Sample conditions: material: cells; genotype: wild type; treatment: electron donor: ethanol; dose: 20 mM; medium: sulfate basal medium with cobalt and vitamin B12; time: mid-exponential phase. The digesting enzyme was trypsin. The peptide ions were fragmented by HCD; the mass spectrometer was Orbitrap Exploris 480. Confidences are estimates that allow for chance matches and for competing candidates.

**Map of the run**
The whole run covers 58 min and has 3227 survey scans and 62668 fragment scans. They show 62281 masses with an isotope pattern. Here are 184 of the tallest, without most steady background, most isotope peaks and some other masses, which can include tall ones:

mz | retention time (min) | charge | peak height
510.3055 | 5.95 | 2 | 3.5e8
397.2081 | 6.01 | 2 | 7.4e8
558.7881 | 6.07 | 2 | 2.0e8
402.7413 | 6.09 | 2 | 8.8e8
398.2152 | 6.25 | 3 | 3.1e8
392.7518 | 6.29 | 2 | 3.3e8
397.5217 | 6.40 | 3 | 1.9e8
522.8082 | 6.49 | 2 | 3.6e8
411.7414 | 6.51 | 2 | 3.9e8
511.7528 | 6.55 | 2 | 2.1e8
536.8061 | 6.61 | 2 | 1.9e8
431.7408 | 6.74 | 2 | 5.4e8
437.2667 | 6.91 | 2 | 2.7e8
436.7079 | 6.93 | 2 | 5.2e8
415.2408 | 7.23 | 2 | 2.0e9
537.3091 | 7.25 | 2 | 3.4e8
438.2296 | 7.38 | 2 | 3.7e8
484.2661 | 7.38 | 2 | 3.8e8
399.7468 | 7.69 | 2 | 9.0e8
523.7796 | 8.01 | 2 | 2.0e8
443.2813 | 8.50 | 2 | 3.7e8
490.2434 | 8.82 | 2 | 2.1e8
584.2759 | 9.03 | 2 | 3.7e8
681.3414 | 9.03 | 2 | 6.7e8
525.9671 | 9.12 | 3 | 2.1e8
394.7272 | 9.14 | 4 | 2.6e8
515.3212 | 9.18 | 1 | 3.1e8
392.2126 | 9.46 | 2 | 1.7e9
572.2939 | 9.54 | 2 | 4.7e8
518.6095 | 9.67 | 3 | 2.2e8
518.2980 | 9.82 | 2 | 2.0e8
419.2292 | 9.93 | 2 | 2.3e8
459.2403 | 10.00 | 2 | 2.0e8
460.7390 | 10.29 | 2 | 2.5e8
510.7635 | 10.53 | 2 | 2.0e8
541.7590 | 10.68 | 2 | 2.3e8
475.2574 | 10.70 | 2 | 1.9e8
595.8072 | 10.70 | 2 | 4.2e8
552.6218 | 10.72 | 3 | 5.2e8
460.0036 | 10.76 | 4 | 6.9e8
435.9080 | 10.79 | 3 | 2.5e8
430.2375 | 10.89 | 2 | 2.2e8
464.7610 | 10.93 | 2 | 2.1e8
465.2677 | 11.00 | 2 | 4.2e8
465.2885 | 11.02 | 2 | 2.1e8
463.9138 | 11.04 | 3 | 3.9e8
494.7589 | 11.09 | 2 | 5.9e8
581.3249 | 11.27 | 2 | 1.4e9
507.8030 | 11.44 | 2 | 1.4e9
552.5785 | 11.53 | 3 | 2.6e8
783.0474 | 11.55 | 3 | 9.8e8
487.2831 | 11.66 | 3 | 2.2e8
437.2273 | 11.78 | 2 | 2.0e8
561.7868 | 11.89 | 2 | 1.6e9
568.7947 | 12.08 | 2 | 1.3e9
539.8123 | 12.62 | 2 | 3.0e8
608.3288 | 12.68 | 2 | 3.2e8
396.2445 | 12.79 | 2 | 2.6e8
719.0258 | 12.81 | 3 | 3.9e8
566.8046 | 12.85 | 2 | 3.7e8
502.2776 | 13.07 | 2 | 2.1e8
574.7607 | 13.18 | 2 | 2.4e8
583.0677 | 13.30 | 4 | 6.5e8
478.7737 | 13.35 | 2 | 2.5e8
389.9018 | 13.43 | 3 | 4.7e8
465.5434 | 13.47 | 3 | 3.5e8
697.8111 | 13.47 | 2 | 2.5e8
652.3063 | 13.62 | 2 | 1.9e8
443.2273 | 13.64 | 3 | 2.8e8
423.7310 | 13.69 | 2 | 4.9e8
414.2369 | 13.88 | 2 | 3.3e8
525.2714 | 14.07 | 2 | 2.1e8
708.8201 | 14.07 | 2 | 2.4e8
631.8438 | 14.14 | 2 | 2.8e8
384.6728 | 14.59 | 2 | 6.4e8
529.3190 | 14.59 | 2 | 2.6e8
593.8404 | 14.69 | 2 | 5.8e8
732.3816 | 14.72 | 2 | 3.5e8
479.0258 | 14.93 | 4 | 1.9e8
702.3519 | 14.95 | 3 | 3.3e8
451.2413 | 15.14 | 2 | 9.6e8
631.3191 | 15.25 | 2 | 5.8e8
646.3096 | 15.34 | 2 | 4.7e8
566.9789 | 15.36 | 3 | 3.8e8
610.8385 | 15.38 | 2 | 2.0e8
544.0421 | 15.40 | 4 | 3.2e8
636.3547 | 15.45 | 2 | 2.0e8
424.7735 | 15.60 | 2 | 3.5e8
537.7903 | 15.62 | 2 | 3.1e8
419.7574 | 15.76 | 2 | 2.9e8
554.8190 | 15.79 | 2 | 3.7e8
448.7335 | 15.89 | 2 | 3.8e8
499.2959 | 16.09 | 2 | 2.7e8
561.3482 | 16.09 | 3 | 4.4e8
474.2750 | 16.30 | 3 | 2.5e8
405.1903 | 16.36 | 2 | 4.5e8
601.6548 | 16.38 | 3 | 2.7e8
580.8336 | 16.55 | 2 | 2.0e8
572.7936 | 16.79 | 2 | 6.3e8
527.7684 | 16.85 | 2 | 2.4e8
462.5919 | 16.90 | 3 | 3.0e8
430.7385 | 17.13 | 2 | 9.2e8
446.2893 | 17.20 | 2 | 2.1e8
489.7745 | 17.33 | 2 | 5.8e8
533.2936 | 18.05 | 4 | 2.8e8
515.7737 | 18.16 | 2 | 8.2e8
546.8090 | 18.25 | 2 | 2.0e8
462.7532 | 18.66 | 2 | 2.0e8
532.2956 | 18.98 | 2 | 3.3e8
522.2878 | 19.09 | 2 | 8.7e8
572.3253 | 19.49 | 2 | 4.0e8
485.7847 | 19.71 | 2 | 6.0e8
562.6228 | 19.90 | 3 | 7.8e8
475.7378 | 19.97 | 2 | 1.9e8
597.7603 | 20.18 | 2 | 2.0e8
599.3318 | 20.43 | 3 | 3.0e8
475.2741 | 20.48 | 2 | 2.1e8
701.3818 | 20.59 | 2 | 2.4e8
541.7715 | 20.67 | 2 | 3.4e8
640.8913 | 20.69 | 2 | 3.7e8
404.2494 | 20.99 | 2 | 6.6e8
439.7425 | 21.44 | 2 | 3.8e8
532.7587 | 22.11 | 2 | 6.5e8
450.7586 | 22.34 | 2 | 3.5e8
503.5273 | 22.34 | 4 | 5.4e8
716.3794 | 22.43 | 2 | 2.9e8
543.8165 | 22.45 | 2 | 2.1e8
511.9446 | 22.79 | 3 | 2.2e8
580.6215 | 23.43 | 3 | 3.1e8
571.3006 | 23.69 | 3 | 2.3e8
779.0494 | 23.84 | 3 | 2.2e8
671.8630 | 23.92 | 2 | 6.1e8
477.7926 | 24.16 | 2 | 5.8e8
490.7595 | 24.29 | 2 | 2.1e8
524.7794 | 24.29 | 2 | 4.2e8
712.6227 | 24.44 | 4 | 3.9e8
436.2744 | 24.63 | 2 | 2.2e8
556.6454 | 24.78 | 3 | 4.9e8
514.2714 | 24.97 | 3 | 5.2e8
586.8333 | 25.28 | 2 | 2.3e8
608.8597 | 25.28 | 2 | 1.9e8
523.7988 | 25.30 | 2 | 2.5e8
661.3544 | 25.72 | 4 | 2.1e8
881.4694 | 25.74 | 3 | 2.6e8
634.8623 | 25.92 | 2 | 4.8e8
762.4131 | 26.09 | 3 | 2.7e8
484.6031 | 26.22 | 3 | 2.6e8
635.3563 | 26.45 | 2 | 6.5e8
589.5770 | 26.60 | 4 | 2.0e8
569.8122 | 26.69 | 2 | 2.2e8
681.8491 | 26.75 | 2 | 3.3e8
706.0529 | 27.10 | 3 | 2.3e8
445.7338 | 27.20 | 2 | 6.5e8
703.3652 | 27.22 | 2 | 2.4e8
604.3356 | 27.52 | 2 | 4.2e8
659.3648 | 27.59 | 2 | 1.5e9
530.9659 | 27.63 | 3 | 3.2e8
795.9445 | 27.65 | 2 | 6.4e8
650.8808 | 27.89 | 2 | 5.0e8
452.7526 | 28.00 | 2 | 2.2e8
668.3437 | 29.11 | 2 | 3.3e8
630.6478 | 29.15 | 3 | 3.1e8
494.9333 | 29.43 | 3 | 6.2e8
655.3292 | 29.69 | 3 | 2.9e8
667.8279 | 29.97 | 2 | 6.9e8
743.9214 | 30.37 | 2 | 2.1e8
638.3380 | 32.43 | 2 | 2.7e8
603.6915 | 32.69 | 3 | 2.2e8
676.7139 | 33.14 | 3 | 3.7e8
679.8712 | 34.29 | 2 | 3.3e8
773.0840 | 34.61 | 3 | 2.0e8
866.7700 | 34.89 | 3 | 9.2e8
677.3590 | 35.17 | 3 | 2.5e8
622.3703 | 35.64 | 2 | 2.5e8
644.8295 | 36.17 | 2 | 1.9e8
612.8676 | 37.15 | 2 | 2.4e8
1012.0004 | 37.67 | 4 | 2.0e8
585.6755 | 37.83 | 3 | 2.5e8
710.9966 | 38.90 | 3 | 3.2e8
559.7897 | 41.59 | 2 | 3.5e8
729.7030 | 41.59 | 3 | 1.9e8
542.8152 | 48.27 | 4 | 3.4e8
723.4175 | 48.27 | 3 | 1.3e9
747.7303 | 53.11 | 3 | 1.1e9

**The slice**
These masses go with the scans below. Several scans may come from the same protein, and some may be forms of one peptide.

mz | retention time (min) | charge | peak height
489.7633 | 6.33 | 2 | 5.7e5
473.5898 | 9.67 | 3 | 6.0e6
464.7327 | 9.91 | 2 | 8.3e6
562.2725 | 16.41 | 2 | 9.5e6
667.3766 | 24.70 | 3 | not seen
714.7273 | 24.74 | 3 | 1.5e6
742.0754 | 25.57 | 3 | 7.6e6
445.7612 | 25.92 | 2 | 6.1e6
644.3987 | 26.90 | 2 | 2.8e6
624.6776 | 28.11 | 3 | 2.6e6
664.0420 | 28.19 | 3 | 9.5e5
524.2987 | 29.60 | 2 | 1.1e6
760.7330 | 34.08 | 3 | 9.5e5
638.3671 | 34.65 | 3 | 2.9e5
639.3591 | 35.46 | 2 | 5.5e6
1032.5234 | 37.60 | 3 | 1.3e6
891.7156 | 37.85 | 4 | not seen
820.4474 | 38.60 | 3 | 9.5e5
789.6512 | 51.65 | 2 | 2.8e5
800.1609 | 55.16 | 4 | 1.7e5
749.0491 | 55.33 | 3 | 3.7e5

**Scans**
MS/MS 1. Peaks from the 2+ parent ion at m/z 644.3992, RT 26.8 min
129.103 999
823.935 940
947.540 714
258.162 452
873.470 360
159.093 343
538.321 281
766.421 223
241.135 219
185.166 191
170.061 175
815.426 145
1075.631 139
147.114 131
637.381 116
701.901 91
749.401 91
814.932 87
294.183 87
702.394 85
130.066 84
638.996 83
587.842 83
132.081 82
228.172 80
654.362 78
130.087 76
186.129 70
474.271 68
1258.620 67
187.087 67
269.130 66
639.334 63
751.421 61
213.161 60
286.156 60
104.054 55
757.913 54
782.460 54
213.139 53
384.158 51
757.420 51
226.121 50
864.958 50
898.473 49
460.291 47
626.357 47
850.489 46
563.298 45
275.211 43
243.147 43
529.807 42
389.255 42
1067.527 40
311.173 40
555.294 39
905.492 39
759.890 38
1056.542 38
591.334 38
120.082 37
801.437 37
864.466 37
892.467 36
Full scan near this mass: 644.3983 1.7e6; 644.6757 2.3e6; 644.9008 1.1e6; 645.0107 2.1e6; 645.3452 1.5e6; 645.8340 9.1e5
Putative peptide: IVKPVNPFVFK (confident)
From: ABC transporter substrate-binding protein (C3Y92_04315, A0A4P6HIW7, Solidesulfovibrio carbinolicus)
Fragment ions:
120.082 → F immonium
129.103 → y1-H2O
130.087 → y1-NH3
147.114 → y1
185.166 → a2
213.161 → b2
294.183 → y2
311.173 → int PVN
474.271 → y8++
529.807 → y9-NH3++
538.321 → y9++
555.294 → int PVNPF
637.381 → y5
654.362 → int PVNPFV
751.421 → y6
850.489 → y7
947.540 → y8
1075.631 → y9
Further peaks fit a co-eluting peptide: WVDELDRLGVGTMANKK/3 at m/z 644.68, with y2 275.211, b2 286.156, y3 389.255, y4 460.291, y5 591.334, y7 749.401, y9 905.492

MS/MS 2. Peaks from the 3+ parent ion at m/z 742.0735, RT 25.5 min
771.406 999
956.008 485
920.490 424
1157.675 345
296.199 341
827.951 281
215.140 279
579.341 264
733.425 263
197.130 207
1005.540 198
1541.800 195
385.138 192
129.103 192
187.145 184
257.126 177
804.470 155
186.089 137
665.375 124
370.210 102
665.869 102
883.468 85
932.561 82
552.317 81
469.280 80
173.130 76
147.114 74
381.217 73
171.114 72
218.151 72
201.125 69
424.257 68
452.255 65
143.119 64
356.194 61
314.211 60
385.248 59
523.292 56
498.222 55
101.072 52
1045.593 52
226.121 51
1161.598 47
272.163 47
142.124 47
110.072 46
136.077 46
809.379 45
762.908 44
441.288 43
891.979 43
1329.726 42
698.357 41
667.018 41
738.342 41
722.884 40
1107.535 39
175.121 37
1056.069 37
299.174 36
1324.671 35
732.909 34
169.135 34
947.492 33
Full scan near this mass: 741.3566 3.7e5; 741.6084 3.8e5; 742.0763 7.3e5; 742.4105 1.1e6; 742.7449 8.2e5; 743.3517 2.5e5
Putative peptide: LTVAGQLPDGDPQKAPLAAYAK (confident)
From: ABC transporter substrate-binding protein (C3Y92_04315, A0A4P6HIW7, Solidesulfovibrio carbinolicus)
Fragment ions:
101.072 → Q immonium
129.103 → y1-H2O
136.077 → Y immonium
143.119 → int VA-CO
147.114 → y1
171.114 → int VA
186.089 → int GQ
187.145 → a2
197.130 → b2-H2O
201.125 → y2-NH3
215.140 → b2
218.151 → y2
226.121 → int PQ
257.126 → int AGQ
272.163 → int TVA
296.199 → b3-H2O
299.174 → int GQL
314.211 → b3
356.194 → int VAGQ
370.210 → int AGQL
381.217 → y3
385.138 → int PDGD
385.248 → b4
424.257 → b5-H2O
452.255 → y4
523.292 → y5
552.317 → b6-H2O
579.341 → y11++
722.884 → y14++
733.425 → y7
771.406 → y15++
804.470 → y8
827.951 → y16++
883.468 → y17-NH3++
891.979 → y17++
920.490 → y18++
932.561 → y9
947.492 → y19-NH3++
956.008 → y19++
1005.540 → y20++
1056.069 → y21++
1157.675 → y11
1329.726 → y13
1541.800 → y15

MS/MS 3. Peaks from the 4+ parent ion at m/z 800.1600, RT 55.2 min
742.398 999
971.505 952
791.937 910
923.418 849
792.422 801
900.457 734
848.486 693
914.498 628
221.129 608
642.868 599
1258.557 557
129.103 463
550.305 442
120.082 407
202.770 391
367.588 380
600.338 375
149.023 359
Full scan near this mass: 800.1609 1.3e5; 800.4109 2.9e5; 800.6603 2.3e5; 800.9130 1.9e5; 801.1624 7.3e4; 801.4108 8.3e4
Putative peptide: TPASAFGGYAYDGLMLVAEAIKAGGDASPAGIR (probable)
From: ABC transporter substrate-binding protein (C3Y92_04315, A0A4P6HIW7, Solidesulfovibrio carbinolicus)
Fragment ions:
120.082 → F immonium
550.305 → y12++
600.338 → y6
742.398 → y16++
791.937 → y17++
848.486 → y18++
900.457 → y10
923.418 → b10
971.505 → y11
1258.557 → b13

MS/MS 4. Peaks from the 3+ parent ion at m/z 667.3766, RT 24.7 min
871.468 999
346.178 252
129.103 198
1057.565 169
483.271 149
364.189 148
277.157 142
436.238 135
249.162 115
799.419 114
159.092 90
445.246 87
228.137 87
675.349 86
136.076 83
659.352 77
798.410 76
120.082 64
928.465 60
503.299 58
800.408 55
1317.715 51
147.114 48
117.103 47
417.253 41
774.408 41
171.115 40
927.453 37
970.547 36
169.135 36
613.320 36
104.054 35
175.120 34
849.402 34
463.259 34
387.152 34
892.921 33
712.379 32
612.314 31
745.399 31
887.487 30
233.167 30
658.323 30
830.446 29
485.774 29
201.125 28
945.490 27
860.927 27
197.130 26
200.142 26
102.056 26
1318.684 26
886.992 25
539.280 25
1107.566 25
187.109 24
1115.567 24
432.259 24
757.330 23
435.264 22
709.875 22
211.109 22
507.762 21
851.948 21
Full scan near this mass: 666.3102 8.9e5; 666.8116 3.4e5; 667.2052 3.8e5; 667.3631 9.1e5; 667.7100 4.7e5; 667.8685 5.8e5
Putative peptide: VQLGIATPLYMSHGVASKK (probable)
From: ABC transporter substrate-binding protein (C3Y92_04315, A0A4P6HIW7, Solidesulfovibrio carbinolicus)
Fragment ions:
104.054 → M immonium
129.103 → y1-H2O
136.076 → Y immonium
147.114 → y1
200.142 → a2
211.109 → b2-NH3
228.137 → b2
659.352 → y12++
709.875 → y13++
745.399 → y14++
830.446 → y16++
886.992 → y17++
887.487 → y17++ iso1
927.453 → y9-NH3
1107.566 → y10
1317.715 → y12

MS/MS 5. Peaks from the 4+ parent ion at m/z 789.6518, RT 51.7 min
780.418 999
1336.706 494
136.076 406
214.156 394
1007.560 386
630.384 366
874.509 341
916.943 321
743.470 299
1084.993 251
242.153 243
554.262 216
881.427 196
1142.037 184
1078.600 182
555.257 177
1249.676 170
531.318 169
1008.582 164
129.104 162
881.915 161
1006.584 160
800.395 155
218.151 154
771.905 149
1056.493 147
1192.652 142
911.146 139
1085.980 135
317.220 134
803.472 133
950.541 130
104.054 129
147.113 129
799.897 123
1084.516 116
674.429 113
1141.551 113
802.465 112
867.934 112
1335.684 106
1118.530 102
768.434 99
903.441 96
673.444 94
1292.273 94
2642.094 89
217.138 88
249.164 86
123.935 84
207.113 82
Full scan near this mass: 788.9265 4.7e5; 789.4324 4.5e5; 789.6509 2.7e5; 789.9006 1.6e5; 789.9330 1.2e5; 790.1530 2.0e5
Putative peptide: AYEDRFKTPASAFGGYAYDGLMLVAEAIK as its M+1 isotope (probable)
From: ABC transporter substrate-binding protein (C3Y92_04315, A0A4P6HIW7, Solidesulfovibrio carbinolicus)
Fragment ions:
104.054 → M immonium
129.104 → y1-H2O
136.076 → Y immonium
147.113 → y1
207.113 → a2
531.318 → y5
630.384 → y6
743.470 → y7
799.897 → b15++
800.395 → b15++ iso1
874.509 → y8
881.427 → b16++
916.943 → b17++
1084.516 → b20++

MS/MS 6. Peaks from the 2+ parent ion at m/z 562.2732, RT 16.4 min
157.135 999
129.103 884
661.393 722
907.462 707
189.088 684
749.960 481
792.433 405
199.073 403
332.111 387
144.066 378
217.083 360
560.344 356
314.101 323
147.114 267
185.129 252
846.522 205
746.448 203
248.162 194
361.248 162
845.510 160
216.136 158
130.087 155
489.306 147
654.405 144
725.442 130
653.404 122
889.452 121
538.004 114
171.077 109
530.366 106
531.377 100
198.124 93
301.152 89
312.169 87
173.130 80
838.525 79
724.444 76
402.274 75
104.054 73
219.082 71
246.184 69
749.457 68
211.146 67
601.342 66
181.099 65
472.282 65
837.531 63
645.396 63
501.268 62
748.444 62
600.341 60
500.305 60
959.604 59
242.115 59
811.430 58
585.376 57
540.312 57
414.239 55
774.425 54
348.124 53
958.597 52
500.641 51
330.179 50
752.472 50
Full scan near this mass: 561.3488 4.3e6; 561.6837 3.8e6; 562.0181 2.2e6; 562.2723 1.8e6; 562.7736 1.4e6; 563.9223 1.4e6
Putative peptide: DTDMTAQLTK (confident)
From: ABC transporter substrate-binding protein (C3Y92_04315, A0A4P6HIW7, Solidesulfovibrio carbinolicus)
Fragment ions:
104.054 → M immonium
129.103 → y1-H2O
130.087 → y1-NH3
147.114 → y1
189.088 → a2
199.073 → b2-H2O
217.083 → b2
248.162 → y2
301.152 → int TAQ
314.101 → b3-H2O
332.111 → b3
348.124 → int TDM
361.248 → y3
414.239 → int TAQL
472.282 → y4-NH3
489.306 → y4
560.344 → y5
661.393 → y6
774.425 → y7-H2O
792.433 → y7
889.452 → y8-H2O
907.462 → y8
Further peaks fit a co-eluting peptide: ALGGSKPLIVTDKGVVK/3 at m/z 561.35, with b2 185.129, y2 246.184, y4 402.274, y5 530.366, y6 645.396, b8 724.444, y7 746.448, y8 845.510, y9 958.597

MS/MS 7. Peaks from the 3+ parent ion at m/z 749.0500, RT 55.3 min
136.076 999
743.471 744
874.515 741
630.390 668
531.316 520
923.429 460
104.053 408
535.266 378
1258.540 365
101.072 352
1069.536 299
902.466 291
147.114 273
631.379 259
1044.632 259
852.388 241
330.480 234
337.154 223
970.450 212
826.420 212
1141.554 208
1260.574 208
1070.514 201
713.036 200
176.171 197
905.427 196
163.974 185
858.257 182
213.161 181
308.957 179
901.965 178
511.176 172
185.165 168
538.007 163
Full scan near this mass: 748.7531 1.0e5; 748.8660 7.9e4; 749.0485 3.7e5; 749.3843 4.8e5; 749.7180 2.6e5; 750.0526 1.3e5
Putative peptide: TPASAFGGYAYDGLMLVAEAIK (probable)
From: ABC transporter substrate-binding protein (C3Y92_04315, A0A4P6HIW7, Solidesulfovibrio carbinolicus)
Fragment ions:
104.053 → M immonium
136.076 → Y immonium
147.114 → y1
185.165 → int LV-CO
213.161 → int LV
531.316 → y5
630.390 → y6
743.471 → y7
852.388 → b9
874.515 → y8
905.427 → b10-H2O
923.429 → b10
1044.632 → y10
1258.540 → b13

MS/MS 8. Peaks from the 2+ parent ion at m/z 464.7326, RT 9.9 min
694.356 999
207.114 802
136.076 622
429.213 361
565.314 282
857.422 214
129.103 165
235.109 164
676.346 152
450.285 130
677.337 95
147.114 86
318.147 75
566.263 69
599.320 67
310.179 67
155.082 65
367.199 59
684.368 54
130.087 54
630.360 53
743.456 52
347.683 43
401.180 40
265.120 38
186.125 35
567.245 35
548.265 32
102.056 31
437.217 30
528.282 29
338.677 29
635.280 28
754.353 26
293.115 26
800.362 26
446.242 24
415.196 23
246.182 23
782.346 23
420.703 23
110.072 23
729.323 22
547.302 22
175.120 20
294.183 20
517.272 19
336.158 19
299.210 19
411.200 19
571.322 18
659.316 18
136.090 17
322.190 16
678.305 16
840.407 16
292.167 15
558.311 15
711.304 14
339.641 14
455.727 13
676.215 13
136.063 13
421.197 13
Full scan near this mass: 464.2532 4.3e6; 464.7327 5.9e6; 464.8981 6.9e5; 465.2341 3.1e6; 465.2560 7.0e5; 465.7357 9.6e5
Putative peptide: AYEDRFK (probable)
From: ABC transporter substrate-binding protein (C3Y92_04315, A0A4P6HIW7, Solidesulfovibrio carbinolicus)
Fragment ions:
102.056 → E immonium
129.103 → y1-H2O
130.087 → y1-NH3
136.076 → Y immonium
147.114 → y1
207.114 → a2
235.109 → b2
265.120 → int YE-CO
293.115 → int YE
294.183 → y2
318.147 → b5++
336.158 → a3
338.677 → y5-H2O++
347.683 → y5++
401.180 → int EDR
420.703 → y6-NH3++
429.213 → y6++
450.285 → y3
455.727 → parent-H2O++
547.302 → y4-H2O
565.314 → y4
635.280 → b5
676.346 → y5-H2O
694.356 → y5
754.353 → a6
782.346 → b6
857.422 → y6

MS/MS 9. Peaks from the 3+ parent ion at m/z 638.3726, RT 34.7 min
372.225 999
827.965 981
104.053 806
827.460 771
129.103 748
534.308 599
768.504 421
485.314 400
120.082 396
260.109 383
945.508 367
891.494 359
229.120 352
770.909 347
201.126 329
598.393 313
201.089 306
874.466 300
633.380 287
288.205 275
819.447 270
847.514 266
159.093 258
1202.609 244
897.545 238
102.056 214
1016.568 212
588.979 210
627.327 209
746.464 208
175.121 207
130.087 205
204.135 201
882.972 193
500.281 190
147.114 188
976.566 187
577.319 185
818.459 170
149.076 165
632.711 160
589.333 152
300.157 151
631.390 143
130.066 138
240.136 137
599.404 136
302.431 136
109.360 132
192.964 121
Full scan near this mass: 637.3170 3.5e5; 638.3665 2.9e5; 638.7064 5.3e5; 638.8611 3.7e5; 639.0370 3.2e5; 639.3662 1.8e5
Putative peptide: KFIELAGDAAEGLLLPAGK (probable)
From: ABC transporter substrate-binding protein (C3Y92_04315, A0A4P6HIW7, Solidesulfovibrio carbinolicus)
Fragment ions:
102.056 → E immonium
120.082 → F immonium
129.103 → y1-H2O
130.087 → y1-NH3
147.114 → y1
204.135 → y2
300.157 → int EGL
372.225 → y4
485.314 → y5
500.281 → b4-H2O
598.393 → y6
631.390 → b5
768.504 → y8
874.466 → b8
897.545 → y9
945.508 → b9
1202.609 → b12

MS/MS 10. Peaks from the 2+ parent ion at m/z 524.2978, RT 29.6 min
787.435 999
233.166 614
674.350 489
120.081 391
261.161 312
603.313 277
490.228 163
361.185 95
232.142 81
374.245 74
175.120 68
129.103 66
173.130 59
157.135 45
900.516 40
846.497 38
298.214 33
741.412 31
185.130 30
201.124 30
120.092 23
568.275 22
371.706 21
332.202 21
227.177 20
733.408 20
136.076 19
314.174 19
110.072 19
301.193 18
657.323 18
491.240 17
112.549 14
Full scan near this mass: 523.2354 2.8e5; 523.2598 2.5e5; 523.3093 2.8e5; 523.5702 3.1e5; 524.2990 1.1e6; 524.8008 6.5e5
Putative peptide: FILALEEGR (confident)
From: Methyltransferase domain-containing protein (C3Y92_19475, A0A4P6HPR7, Solidesulfovibrio carbinolicus)
Fragment ions:
120.081 → F immonium
157.135 → int LA-CO
175.120 → y1
185.130 → int LA
227.177 → int IL
232.142 → y2
233.166 → a2
261.161 → b2
298.214 → int ILA
314.174 → int ALE
361.185 → y3
374.245 → b3
490.228 → y4
603.313 → y5
657.323 → y6-NH3
674.350 → y6
787.435 → y7
900.516 → y8

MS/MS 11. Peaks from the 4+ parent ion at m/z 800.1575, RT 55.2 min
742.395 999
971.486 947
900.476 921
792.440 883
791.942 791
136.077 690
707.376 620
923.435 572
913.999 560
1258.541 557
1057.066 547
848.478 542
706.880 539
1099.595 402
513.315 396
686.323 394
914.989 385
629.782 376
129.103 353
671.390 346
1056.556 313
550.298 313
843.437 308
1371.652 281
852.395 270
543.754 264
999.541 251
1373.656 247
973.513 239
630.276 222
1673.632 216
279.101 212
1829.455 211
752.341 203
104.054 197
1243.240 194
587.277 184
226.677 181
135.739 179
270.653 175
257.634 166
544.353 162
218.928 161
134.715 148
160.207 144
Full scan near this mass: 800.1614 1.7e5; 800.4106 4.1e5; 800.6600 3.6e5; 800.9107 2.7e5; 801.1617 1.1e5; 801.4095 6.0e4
The same precursor as scan 3 and at about the same time. The peaks in common include that scan's b10, b13, y10, y11, y12++, y16++, y17++ and y18++.
Putative peptide: TPASAFGGYAYDGLMLVAEAIKAGGDASPAGIR (probable)
From: ABC transporter substrate-binding protein (C3Y92_04315, A0A4P6HIW7, Solidesulfovibrio carbinolicus)
Fragment ions:
104.054 → M immonium
136.077 → Y immonium
279.101 → int YD
513.315 → y5
550.298 → y12++
671.390 → y7
706.880 → y15++
707.376 → y15++ iso1
742.395 → y16++
791.942 → y17++
792.440 → y17++ iso1
843.437 → y9
848.478 → y18++
852.395 → b9
900.476 → y10
913.999 → y19++
923.435 → b10
971.486 → y11
1056.556 → y22++
1057.066 → y22++ iso1
1099.595 → y12
1258.541 → b13
1371.652 → b14

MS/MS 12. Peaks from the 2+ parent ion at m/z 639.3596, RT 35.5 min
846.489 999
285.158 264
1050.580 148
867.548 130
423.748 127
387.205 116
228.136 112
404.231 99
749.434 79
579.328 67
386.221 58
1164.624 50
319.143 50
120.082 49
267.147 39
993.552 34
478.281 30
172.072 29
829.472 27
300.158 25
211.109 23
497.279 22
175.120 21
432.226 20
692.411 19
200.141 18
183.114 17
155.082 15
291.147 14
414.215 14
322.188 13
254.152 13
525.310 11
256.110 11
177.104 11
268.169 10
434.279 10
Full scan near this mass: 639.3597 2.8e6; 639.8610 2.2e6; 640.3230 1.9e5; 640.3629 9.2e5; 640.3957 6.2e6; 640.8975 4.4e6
Putative peptide: INGFPGITGVFR (confident)
From: ABC transporter substrate-binding protein (C3Y92_04315, A0A4P6HIW7, Solidesulfovibrio carbinolicus)
Fragment ions:
120.082 → F immonium
155.082 → int PG
172.072 → int NG
175.120 → y1
200.141 → a2
211.109 → b2-NH3
228.136 → b2
267.147 → b3-H2O
268.169 → int PGI
285.158 → b3
319.143 → int NGF
322.188 → y2
404.231 → y3-NH3
414.215 → b4-H2O
423.748 → y8++
432.226 → b4
478.281 → y4
497.279 → y9++
525.310 → int PGITGV
579.328 → y5
692.411 → y6
749.434 → y7
846.489 → y8
993.552 → y9
1050.580 → y10
1164.624 → y11

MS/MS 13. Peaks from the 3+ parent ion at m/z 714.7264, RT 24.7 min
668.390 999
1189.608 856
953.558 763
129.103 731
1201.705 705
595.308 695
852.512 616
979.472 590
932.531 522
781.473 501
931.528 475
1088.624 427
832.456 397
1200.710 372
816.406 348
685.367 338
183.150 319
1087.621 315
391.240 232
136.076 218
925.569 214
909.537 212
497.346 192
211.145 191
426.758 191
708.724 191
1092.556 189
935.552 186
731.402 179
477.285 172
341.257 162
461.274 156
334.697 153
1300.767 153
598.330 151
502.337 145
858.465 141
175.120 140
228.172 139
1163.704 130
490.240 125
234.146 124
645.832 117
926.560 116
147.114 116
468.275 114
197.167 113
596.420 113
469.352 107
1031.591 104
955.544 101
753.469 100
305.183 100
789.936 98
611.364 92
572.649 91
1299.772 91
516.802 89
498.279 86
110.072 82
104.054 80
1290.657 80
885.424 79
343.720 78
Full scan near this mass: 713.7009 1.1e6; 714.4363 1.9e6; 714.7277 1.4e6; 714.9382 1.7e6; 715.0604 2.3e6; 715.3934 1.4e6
Putative peptide: NRVQLGIATPLYMSHGVASK (confident)
From: ABC transporter substrate-binding protein (C3Y92_04315, A0A4P6HIW7, Solidesulfovibrio carbinolicus)
Fragment ions:
104.054 → M immonium
110.072 → H immonium
129.103 → y1-H2O
136.076 → Y immonium
147.114 → y1
183.150 → int PL-CO
211.145 → int PL
234.146 → y2
305.183 → y3
334.697 → b6++
391.240 → b7++
426.758 → b8++
461.274 → y5
468.275 → b9-H2O++
477.285 → b9++
490.240 → y9++
498.279 → b4
516.802 → b10-H2O++
595.308 → y11++
598.330 → y6
611.364 → b5
645.832 → y12++
668.390 → b6
685.367 → y7
708.724 → parent-H2O+++
781.473 → b7
816.406 → y8
852.512 → b8
935.552 → b9-H2O
953.558 → b9
979.472 → y9
1092.556 → y10
1163.704 → b11
1189.608 → y11
1290.657 → y12
Further peaks fit a co-eluting peptide: KVLGVVTGGDLLTR/2 at m/z 714.44, with y1 175.120, b2 228.172, b3 341.257, b5 497.346, y4 502.337, b6 596.420, y8 832.456, y9 931.528, y11 1087.621, y13 1299.772

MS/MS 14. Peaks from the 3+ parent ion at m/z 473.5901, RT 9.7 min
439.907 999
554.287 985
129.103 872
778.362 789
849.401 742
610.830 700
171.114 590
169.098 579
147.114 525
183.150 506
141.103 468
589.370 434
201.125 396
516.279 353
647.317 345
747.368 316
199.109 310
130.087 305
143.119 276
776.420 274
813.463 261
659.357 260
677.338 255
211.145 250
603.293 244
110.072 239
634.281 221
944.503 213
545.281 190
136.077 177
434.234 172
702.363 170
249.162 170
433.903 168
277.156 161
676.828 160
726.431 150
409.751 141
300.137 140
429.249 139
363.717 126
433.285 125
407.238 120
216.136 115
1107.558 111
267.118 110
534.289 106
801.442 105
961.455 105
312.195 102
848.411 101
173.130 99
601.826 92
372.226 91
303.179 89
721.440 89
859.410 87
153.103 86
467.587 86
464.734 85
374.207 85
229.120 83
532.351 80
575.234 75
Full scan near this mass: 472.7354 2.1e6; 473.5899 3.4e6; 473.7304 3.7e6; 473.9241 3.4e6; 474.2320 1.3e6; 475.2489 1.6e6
Putative peptide: TPLYMSHGVASKK (confident)
From: ABC transporter substrate-binding protein (C3Y92_04315, A0A4P6HIW7, Solidesulfovibrio carbinolicus)
Fragment ions:
110.072 → H immonium
129.103 → y1-H2O
130.087 → y1-NH3
136.077 → Y immonium
147.114 → y1
171.114 → a2
199.109 → b2
312.195 → b3
363.717 → y7++
374.207 → int PLY
407.238 → y8++
439.907 → y12+++
467.587 → parent-H2O+++
532.351 → y5
545.281 → y10-H2O++
554.287 → y10++
589.370 → y6
601.826 → y11-H2O++
610.830 → y11++
659.357 → y12++
726.431 → y7
813.463 → y8
944.503 → y9
Further peaks fit a co-eluting peptide: PAMMSGPQK/2 at m/z 473.73, with b2 169.098, y3 372.226, y4 429.249, y5 516.279, b6 575.234, y7 778.362, y8 849.401

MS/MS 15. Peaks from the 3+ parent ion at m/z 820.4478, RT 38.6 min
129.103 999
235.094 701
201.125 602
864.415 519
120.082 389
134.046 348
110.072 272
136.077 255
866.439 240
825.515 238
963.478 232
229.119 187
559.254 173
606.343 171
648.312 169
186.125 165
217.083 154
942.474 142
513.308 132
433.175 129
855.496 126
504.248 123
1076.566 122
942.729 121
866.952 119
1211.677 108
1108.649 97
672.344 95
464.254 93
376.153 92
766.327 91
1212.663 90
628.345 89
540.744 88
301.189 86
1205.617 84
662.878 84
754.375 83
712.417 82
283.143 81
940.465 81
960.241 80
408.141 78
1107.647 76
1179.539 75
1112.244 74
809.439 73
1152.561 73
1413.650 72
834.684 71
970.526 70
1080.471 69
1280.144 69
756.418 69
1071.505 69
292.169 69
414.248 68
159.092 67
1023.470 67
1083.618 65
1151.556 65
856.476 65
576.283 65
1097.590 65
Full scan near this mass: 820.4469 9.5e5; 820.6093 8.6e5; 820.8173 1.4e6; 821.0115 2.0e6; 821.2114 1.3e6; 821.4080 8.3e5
Putative peptide: EVLKELIPAGGFELVGDEVYGPK (probable)
From: ABC transporter substrate-binding protein (C3Y92_04315, A0A4P6HIW7, Solidesulfovibrio carbinolicus)
Fragment ions:
120.082 → F immonium
129.103 → y1-H2O
136.077 → Y immonium
201.125 → a2
229.119 → b2
283.143 → int PAGG
301.189 → y3
464.254 → y4
559.254 → int PAGGFE
825.515 → b7
864.415 → y8
963.478 → y9
1076.566 → y10
1107.647 → b11
1108.649 → b11 iso1
1205.617 → y11

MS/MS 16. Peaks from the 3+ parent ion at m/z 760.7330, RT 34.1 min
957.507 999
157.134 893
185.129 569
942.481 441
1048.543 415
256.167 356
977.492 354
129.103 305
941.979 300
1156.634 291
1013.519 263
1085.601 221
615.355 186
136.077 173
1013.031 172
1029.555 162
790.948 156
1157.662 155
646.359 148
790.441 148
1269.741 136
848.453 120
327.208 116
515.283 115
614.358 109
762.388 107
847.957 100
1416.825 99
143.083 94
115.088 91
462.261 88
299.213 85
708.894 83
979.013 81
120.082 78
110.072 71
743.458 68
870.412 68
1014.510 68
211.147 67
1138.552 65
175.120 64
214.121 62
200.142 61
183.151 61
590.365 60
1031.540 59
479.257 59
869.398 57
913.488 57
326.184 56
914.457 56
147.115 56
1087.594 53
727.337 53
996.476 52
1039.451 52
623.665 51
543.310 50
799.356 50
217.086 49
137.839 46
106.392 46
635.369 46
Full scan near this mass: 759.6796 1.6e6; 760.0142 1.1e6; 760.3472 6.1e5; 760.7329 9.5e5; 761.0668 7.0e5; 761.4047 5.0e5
Putative peptide: AIAAAGMDYFLAKPVDASELAR (confident)
From: histidine kinase (C3Y92_15475, A0A4P6HMU4, Solidesulfovibrio carbinolicus)
Fragment ions:
115.088 → int AA-CO
120.082 → F immonium
136.077 → Y immonium
143.083 → int AA
157.134 → a2
175.120 → y1
185.129 → b2
200.142 → int AK
214.121 → int AAA
217.086 → int SE
256.167 → b3
327.208 → b4
479.257 → y9++
543.310 → y10++
635.369 → y12++
646.359 → y6
708.894 → y13++
790.441 → y14++
790.948 → y14++ iso1
847.957 → y15++
848.453 → y15++ iso1
941.979 → y17++
942.481 → y17++ iso1
957.507 → y9
977.492 → y18++
1013.031 → y19++
1048.543 → y20++
1085.601 → y10
1156.634 → y11
1269.741 → y12

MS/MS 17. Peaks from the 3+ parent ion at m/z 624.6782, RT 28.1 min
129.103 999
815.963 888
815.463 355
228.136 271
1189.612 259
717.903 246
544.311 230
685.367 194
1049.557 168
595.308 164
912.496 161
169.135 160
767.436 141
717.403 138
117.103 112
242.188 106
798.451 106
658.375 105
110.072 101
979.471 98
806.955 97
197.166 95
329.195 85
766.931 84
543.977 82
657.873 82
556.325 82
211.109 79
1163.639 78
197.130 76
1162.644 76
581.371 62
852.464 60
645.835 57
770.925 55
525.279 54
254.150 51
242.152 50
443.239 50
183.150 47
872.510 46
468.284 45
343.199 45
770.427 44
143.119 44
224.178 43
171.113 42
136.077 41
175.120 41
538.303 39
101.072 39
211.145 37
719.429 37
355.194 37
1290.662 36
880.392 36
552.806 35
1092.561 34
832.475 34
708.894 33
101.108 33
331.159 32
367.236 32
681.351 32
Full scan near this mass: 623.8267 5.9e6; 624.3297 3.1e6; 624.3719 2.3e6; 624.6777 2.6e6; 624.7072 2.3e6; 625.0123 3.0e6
Against scan 4, the neutral mass is about 128.10 Da lighter. Recurring here: that scan's b2. Shifted by that mass, divided by the ion's charge: that scan's y10 to 979.471 (y9 here), y12 to 1189.612 (y11 here), y12++ to 595.308 (y11++ here), y13++ to 645.835 (y12++ here), y14++ to 681.351 (y13++ here).
Putative peptide: VQLGIATPLYMSHGVASK (probable)
From: ABC transporter substrate-binding protein (C3Y92_04315, A0A4P6HIW7, Solidesulfovibrio carbinolicus)
Fragment ions:
101.072 → Q immonium
101.108 → K immonium
110.072 → H immonium
129.103 → y1-H2O
136.077 → Y immonium
211.109 → b2-NH3
228.136 → b2
595.308 → y11++
645.835 → y12++
681.351 → y13++
685.367 → y7
979.471 → y9
1092.561 → y10
1189.612 → y11
1290.662 → y12
Further peaks fit a co-eluting peptide: KIPVGTLLHNIELNPGR/3 at m/z 624.37, with y1 175.120, b2 242.188, y3 329.195, y4 443.239, y5 556.325, y7 798.451, y8 912.496, y9 1049.557, y10 1162.644

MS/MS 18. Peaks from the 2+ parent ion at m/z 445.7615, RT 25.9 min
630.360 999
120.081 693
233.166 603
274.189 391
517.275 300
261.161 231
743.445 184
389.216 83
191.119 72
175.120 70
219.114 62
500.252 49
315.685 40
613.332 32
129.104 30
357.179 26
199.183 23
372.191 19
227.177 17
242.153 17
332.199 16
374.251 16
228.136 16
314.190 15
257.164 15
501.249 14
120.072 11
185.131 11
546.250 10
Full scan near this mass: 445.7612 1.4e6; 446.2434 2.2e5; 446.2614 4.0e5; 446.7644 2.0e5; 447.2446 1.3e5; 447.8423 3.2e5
Putative peptide: FLLQDVR (confident)
From: Methyltransferase domain-containing protein (C3Y92_19475, A0A4P6HPR7, Solidesulfovibrio carbinolicus)
Fragment ions:
120.081 → F immonium
175.120 → y1
199.183 → int LL-CO
227.177 → int LL
233.166 → a2
242.153 → int LQ
257.164 → y2-NH3
261.161 → b2
274.189 → y2
315.685 → y5++
357.179 → int LQD
372.191 → y3-NH3
389.216 → y3
500.252 → y4-NH3
517.275 → y4
613.332 → y5-NH3
630.360 → y5
743.445 → y6

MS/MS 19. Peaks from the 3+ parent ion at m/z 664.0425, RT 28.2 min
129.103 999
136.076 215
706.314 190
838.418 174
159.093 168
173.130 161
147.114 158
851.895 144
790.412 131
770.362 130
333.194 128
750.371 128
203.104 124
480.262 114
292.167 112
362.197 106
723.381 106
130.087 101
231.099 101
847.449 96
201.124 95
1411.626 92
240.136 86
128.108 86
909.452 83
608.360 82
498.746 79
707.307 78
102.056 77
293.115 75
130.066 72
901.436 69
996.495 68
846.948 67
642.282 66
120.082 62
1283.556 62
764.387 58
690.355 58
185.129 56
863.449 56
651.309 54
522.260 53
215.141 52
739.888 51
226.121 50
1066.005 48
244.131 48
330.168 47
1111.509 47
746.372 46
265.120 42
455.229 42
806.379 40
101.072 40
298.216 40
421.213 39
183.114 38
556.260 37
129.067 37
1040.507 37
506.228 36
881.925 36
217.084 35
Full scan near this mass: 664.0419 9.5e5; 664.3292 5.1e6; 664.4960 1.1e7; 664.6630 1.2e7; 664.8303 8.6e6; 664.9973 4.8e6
Putative peptide: LAILTVSDGYGQAGREVLK (probable)
From: ABC transporter substrate-binding protein (C3Y92_04315, A0A4P6HIW7, Solidesulfovibrio carbinolicus)
Fragment ions:
101.072 → Q immonium
102.056 → E immonium
129.103 → y1-H2O
130.087 → y1-NH3
136.076 → Y immonium
147.114 → y1
185.129 → b2
298.216 → b3
690.355 → y13++
739.888 → y14++
790.412 → y15++
846.948 → y16++
847.449 → y16++ iso1

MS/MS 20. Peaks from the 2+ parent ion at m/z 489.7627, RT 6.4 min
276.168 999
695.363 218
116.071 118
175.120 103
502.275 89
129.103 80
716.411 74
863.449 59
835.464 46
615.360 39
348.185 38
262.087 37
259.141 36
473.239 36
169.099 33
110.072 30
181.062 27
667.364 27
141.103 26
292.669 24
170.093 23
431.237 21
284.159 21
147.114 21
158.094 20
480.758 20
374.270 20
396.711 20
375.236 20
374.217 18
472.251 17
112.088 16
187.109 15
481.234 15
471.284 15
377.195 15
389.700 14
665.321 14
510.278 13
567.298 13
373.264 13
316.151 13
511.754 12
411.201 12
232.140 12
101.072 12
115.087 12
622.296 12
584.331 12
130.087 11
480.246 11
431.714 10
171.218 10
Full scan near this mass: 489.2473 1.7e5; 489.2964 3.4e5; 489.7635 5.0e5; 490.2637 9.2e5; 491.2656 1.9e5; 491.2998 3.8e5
Putative peptide: RQPAGGQPAP (confident)
From: Methyltransferase domain-containing protein (C3Y92_19475, A0A4P6HPR7, Solidesulfovibrio carbinolicus)
Fragment ions:
101.072 → Q immonium
112.088 → R-NH3 immonium
116.071 → y1
169.099 → y2-H2O
187.109 → y2
284.159 → y3
348.185 → b7++
396.711 → b8++
411.201 → int PAGGQ
480.758 → parent-H2O++
510.278 → b5
567.298 → b6
667.364 → a7
695.363 → b7
863.449 → b9

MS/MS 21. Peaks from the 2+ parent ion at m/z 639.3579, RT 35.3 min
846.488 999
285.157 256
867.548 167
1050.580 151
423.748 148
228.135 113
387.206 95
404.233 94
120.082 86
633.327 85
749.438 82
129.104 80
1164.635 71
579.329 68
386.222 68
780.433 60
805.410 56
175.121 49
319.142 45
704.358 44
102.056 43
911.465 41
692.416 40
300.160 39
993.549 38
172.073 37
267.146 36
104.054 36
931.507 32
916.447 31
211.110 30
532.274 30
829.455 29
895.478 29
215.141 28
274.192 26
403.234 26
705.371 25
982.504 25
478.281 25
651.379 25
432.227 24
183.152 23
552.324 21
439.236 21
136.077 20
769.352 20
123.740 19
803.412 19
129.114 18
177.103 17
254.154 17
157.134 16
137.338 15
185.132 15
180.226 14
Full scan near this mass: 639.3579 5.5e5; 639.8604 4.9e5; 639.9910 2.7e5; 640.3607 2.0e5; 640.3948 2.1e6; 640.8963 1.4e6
Same precursor as scan 12 and at about the same time. The peaks in common include scan 12's y5, y6, y7, y8, y8++, y9, y10 and y11.
Putative peptide: INGFPGITGVFR (confident)
From: ABC transporter substrate-binding protein (C3Y92_04315, A0A4P6HIW7, Solidesulfovibrio carbinolicus)
Fragment ions:
120.082 → F immonium
129.114 → R immonium
172.073 → int NG
175.121 → y1
211.110 → b2-NH3
215.141 → int IT
228.135 → b2
267.146 → b3-H2O
285.157 → b3
319.142 → int NGF
404.233 → y3-NH3
423.748 → y8++
432.227 → b4
478.281 → y4
579.329 → y5
692.416 → y6
749.438 → y7
829.455 → y8-NH3
846.488 → y8
993.549 → y9
1050.580 → y10
1164.635 → y11
Further peaks fit a co-eluting peptide: SLTHIVEMAETATEEVR/3 at m/z 639.32, with y3 403.234, b4 439.236, y4 532.274, y5 633.327, y6 704.358, b7 780.433, y7 805.410, b9 982.504

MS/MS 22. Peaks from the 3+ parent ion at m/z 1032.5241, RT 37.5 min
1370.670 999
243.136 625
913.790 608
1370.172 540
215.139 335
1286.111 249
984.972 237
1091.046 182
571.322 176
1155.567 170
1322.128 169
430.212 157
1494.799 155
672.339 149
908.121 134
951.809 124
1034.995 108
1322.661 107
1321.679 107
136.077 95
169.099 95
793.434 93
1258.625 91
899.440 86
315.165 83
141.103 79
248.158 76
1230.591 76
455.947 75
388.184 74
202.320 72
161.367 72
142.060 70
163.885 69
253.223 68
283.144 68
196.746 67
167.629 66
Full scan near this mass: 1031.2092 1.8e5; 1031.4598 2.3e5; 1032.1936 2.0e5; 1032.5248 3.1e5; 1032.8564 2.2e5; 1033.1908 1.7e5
Putative peptide: ELIPAGGFELVGDEVYGPKDTDMTAQLTK as its M+1 isotope (probable)
From: ABC transporter substrate-binding protein (C3Y92_04315, A0A4P6HIW7, Solidesulfovibrio carbinolicus)
Fragment ions:
136.077 → Y immonium
215.139 → a2
243.136 → b2
248.158 → y2
283.144 → int PAGG
430.212 → int PAGGF
984.972 → y18++
1091.046 → y20++
1155.567 → y21++
1286.111 → y24++
1370.172 → y26++
1370.670 → y26++ iso1

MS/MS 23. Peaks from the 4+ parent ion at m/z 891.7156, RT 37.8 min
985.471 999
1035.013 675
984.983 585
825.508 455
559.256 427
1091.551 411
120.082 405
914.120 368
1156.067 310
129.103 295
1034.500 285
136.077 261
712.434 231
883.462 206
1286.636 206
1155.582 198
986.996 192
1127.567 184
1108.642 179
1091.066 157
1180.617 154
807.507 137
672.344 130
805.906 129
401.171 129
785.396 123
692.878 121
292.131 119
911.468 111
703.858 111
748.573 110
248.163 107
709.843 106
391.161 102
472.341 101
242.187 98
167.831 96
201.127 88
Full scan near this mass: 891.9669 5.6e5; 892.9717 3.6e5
Putative peptide: EVLKELIPAGGFELVGDEVYGPKDTDMTAQLTK (possible)
From: ABC transporter substrate-binding protein (C3Y92_04315, A0A4P6HIW7, Solidesulfovibrio carbinolicus), if the peptide is right
Fragment ions:
120.082 → F immonium
129.103 → y1-H2O
136.077 → Y immonium
201.127 → a2
248.163 → y2
401.171 → int VGDE
559.256 → int PAGGFE
712.434 → b6
807.507 → b7-H2O
825.508 → b7
984.983 → y18++
1034.500 → y19++
1091.066 → y20++
1155.582 → y21++

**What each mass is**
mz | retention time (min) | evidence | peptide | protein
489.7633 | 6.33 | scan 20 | RQPAGGQPAP | Methyltransferase domain-containing protein (A0A4P6HPR7)
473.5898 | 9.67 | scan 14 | TPLYMSHGVASKK | ABC transporter substrate-binding protein (A0A4P6HIW7)
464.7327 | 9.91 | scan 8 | AYEDRFK | ABC transporter substrate-binding protein (A0A4P6HIW7)
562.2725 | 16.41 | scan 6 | DTDMTAQLTK | ABC transporter substrate-binding protein (A0A4P6HIW7)
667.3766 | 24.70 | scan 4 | VQLGIATPLYMSHGVASKK | ABC transporter substrate-binding protein (A0A4P6HIW7)
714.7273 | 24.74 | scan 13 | NRVQLGIATPLYMSHGVASK | ABC transporter substrate-binding protein (A0A4P6HIW7)
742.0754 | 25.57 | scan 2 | LTVAGQLPDGDPQKAPLAAYAK | ABC transporter substrate-binding protein (A0A4P6HIW7)
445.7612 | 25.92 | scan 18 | FLLQDVR | Methyltransferase domain-containing protein (A0A4P6HPR7)
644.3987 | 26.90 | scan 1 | IVKPVNPFVFK | ABC transporter substrate-binding protein (A0A4P6HIW7)
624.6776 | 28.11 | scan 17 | VQLGIATPLYMSHGVASK | ABC transporter substrate-binding protein (A0A4P6HIW7)
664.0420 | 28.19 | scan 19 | LAILTVSDGYGQAGREVLK | ABC transporter substrate-binding protein (A0A4P6HIW7)
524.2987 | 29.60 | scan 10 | FILALEEGR | Methyltransferase domain-containing protein (A0A4P6HPR7)
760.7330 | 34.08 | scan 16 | AIAAAGMDYFLAKPVDASELAR | histidine kinase (A0A4P6HMU4)
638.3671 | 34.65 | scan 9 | KFIELAGDAAEGLLLPAGK | ABC transporter substrate-binding protein (A0A4P6HIW7)
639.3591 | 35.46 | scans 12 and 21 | INGFPGITGVFR | ABC transporter substrate-binding protein (A0A4P6HIW7)
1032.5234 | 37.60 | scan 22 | ELIPAGGFELVGDEVYGPKDTDMTAQLTK as its M+1 isotope | ABC transporter substrate-binding protein (A0A4P6HIW7)
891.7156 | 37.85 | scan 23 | EVLKELIPAGGFELVGDEVYGPKDTDMTAQLTK (uncertain) | ABC transporter substrate-binding protein (A0A4P6HIW7), if the peptide is right
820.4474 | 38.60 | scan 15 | EVLKELIPAGGFELVGDEVYGPK | ABC transporter substrate-binding protein (A0A4P6HIW7)
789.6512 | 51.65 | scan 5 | AYEDRFKTPASAFGGYAYDGLMLVAEAIK as its M+1 isotope | ABC transporter substrate-binding protein (A0A4P6HIW7)
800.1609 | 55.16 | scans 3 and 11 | TPASAFGGYAYDGLMLVAEAIKAGGDASPAGIR | ABC transporter substrate-binding protein (A0A4P6HIW7)
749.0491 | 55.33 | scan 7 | TPASAFGGYAYDGLMLVAEAIK | ABC transporter substrate-binding protein (A0A4P6HIW7)

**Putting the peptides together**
- Scans 1, 2, 3, 4, 5, 6, 7, 8, 9, 11, 12, 13, 14, 15, 17, 19, 21 and 22: 16 peptides of ABC transporter substrate-binding protein (C3Y92_04315, A0A4P6HIW7, Solidesulfovibrio carbinolicus). These scans cover residues 129-139, 163-210, 234-334 and 340-351 of its 380 residues. Scan 23 may belong here too.
- Scans 10, 18 and 20: 3 peptides of Methyltransferase domain-containing protein (C3Y92_19475, A0A4P6HPR7, Solidesulfovibrio carbinolicus). These scans cover residues 93-99, 159-167 and 216-225 of its 225 residues.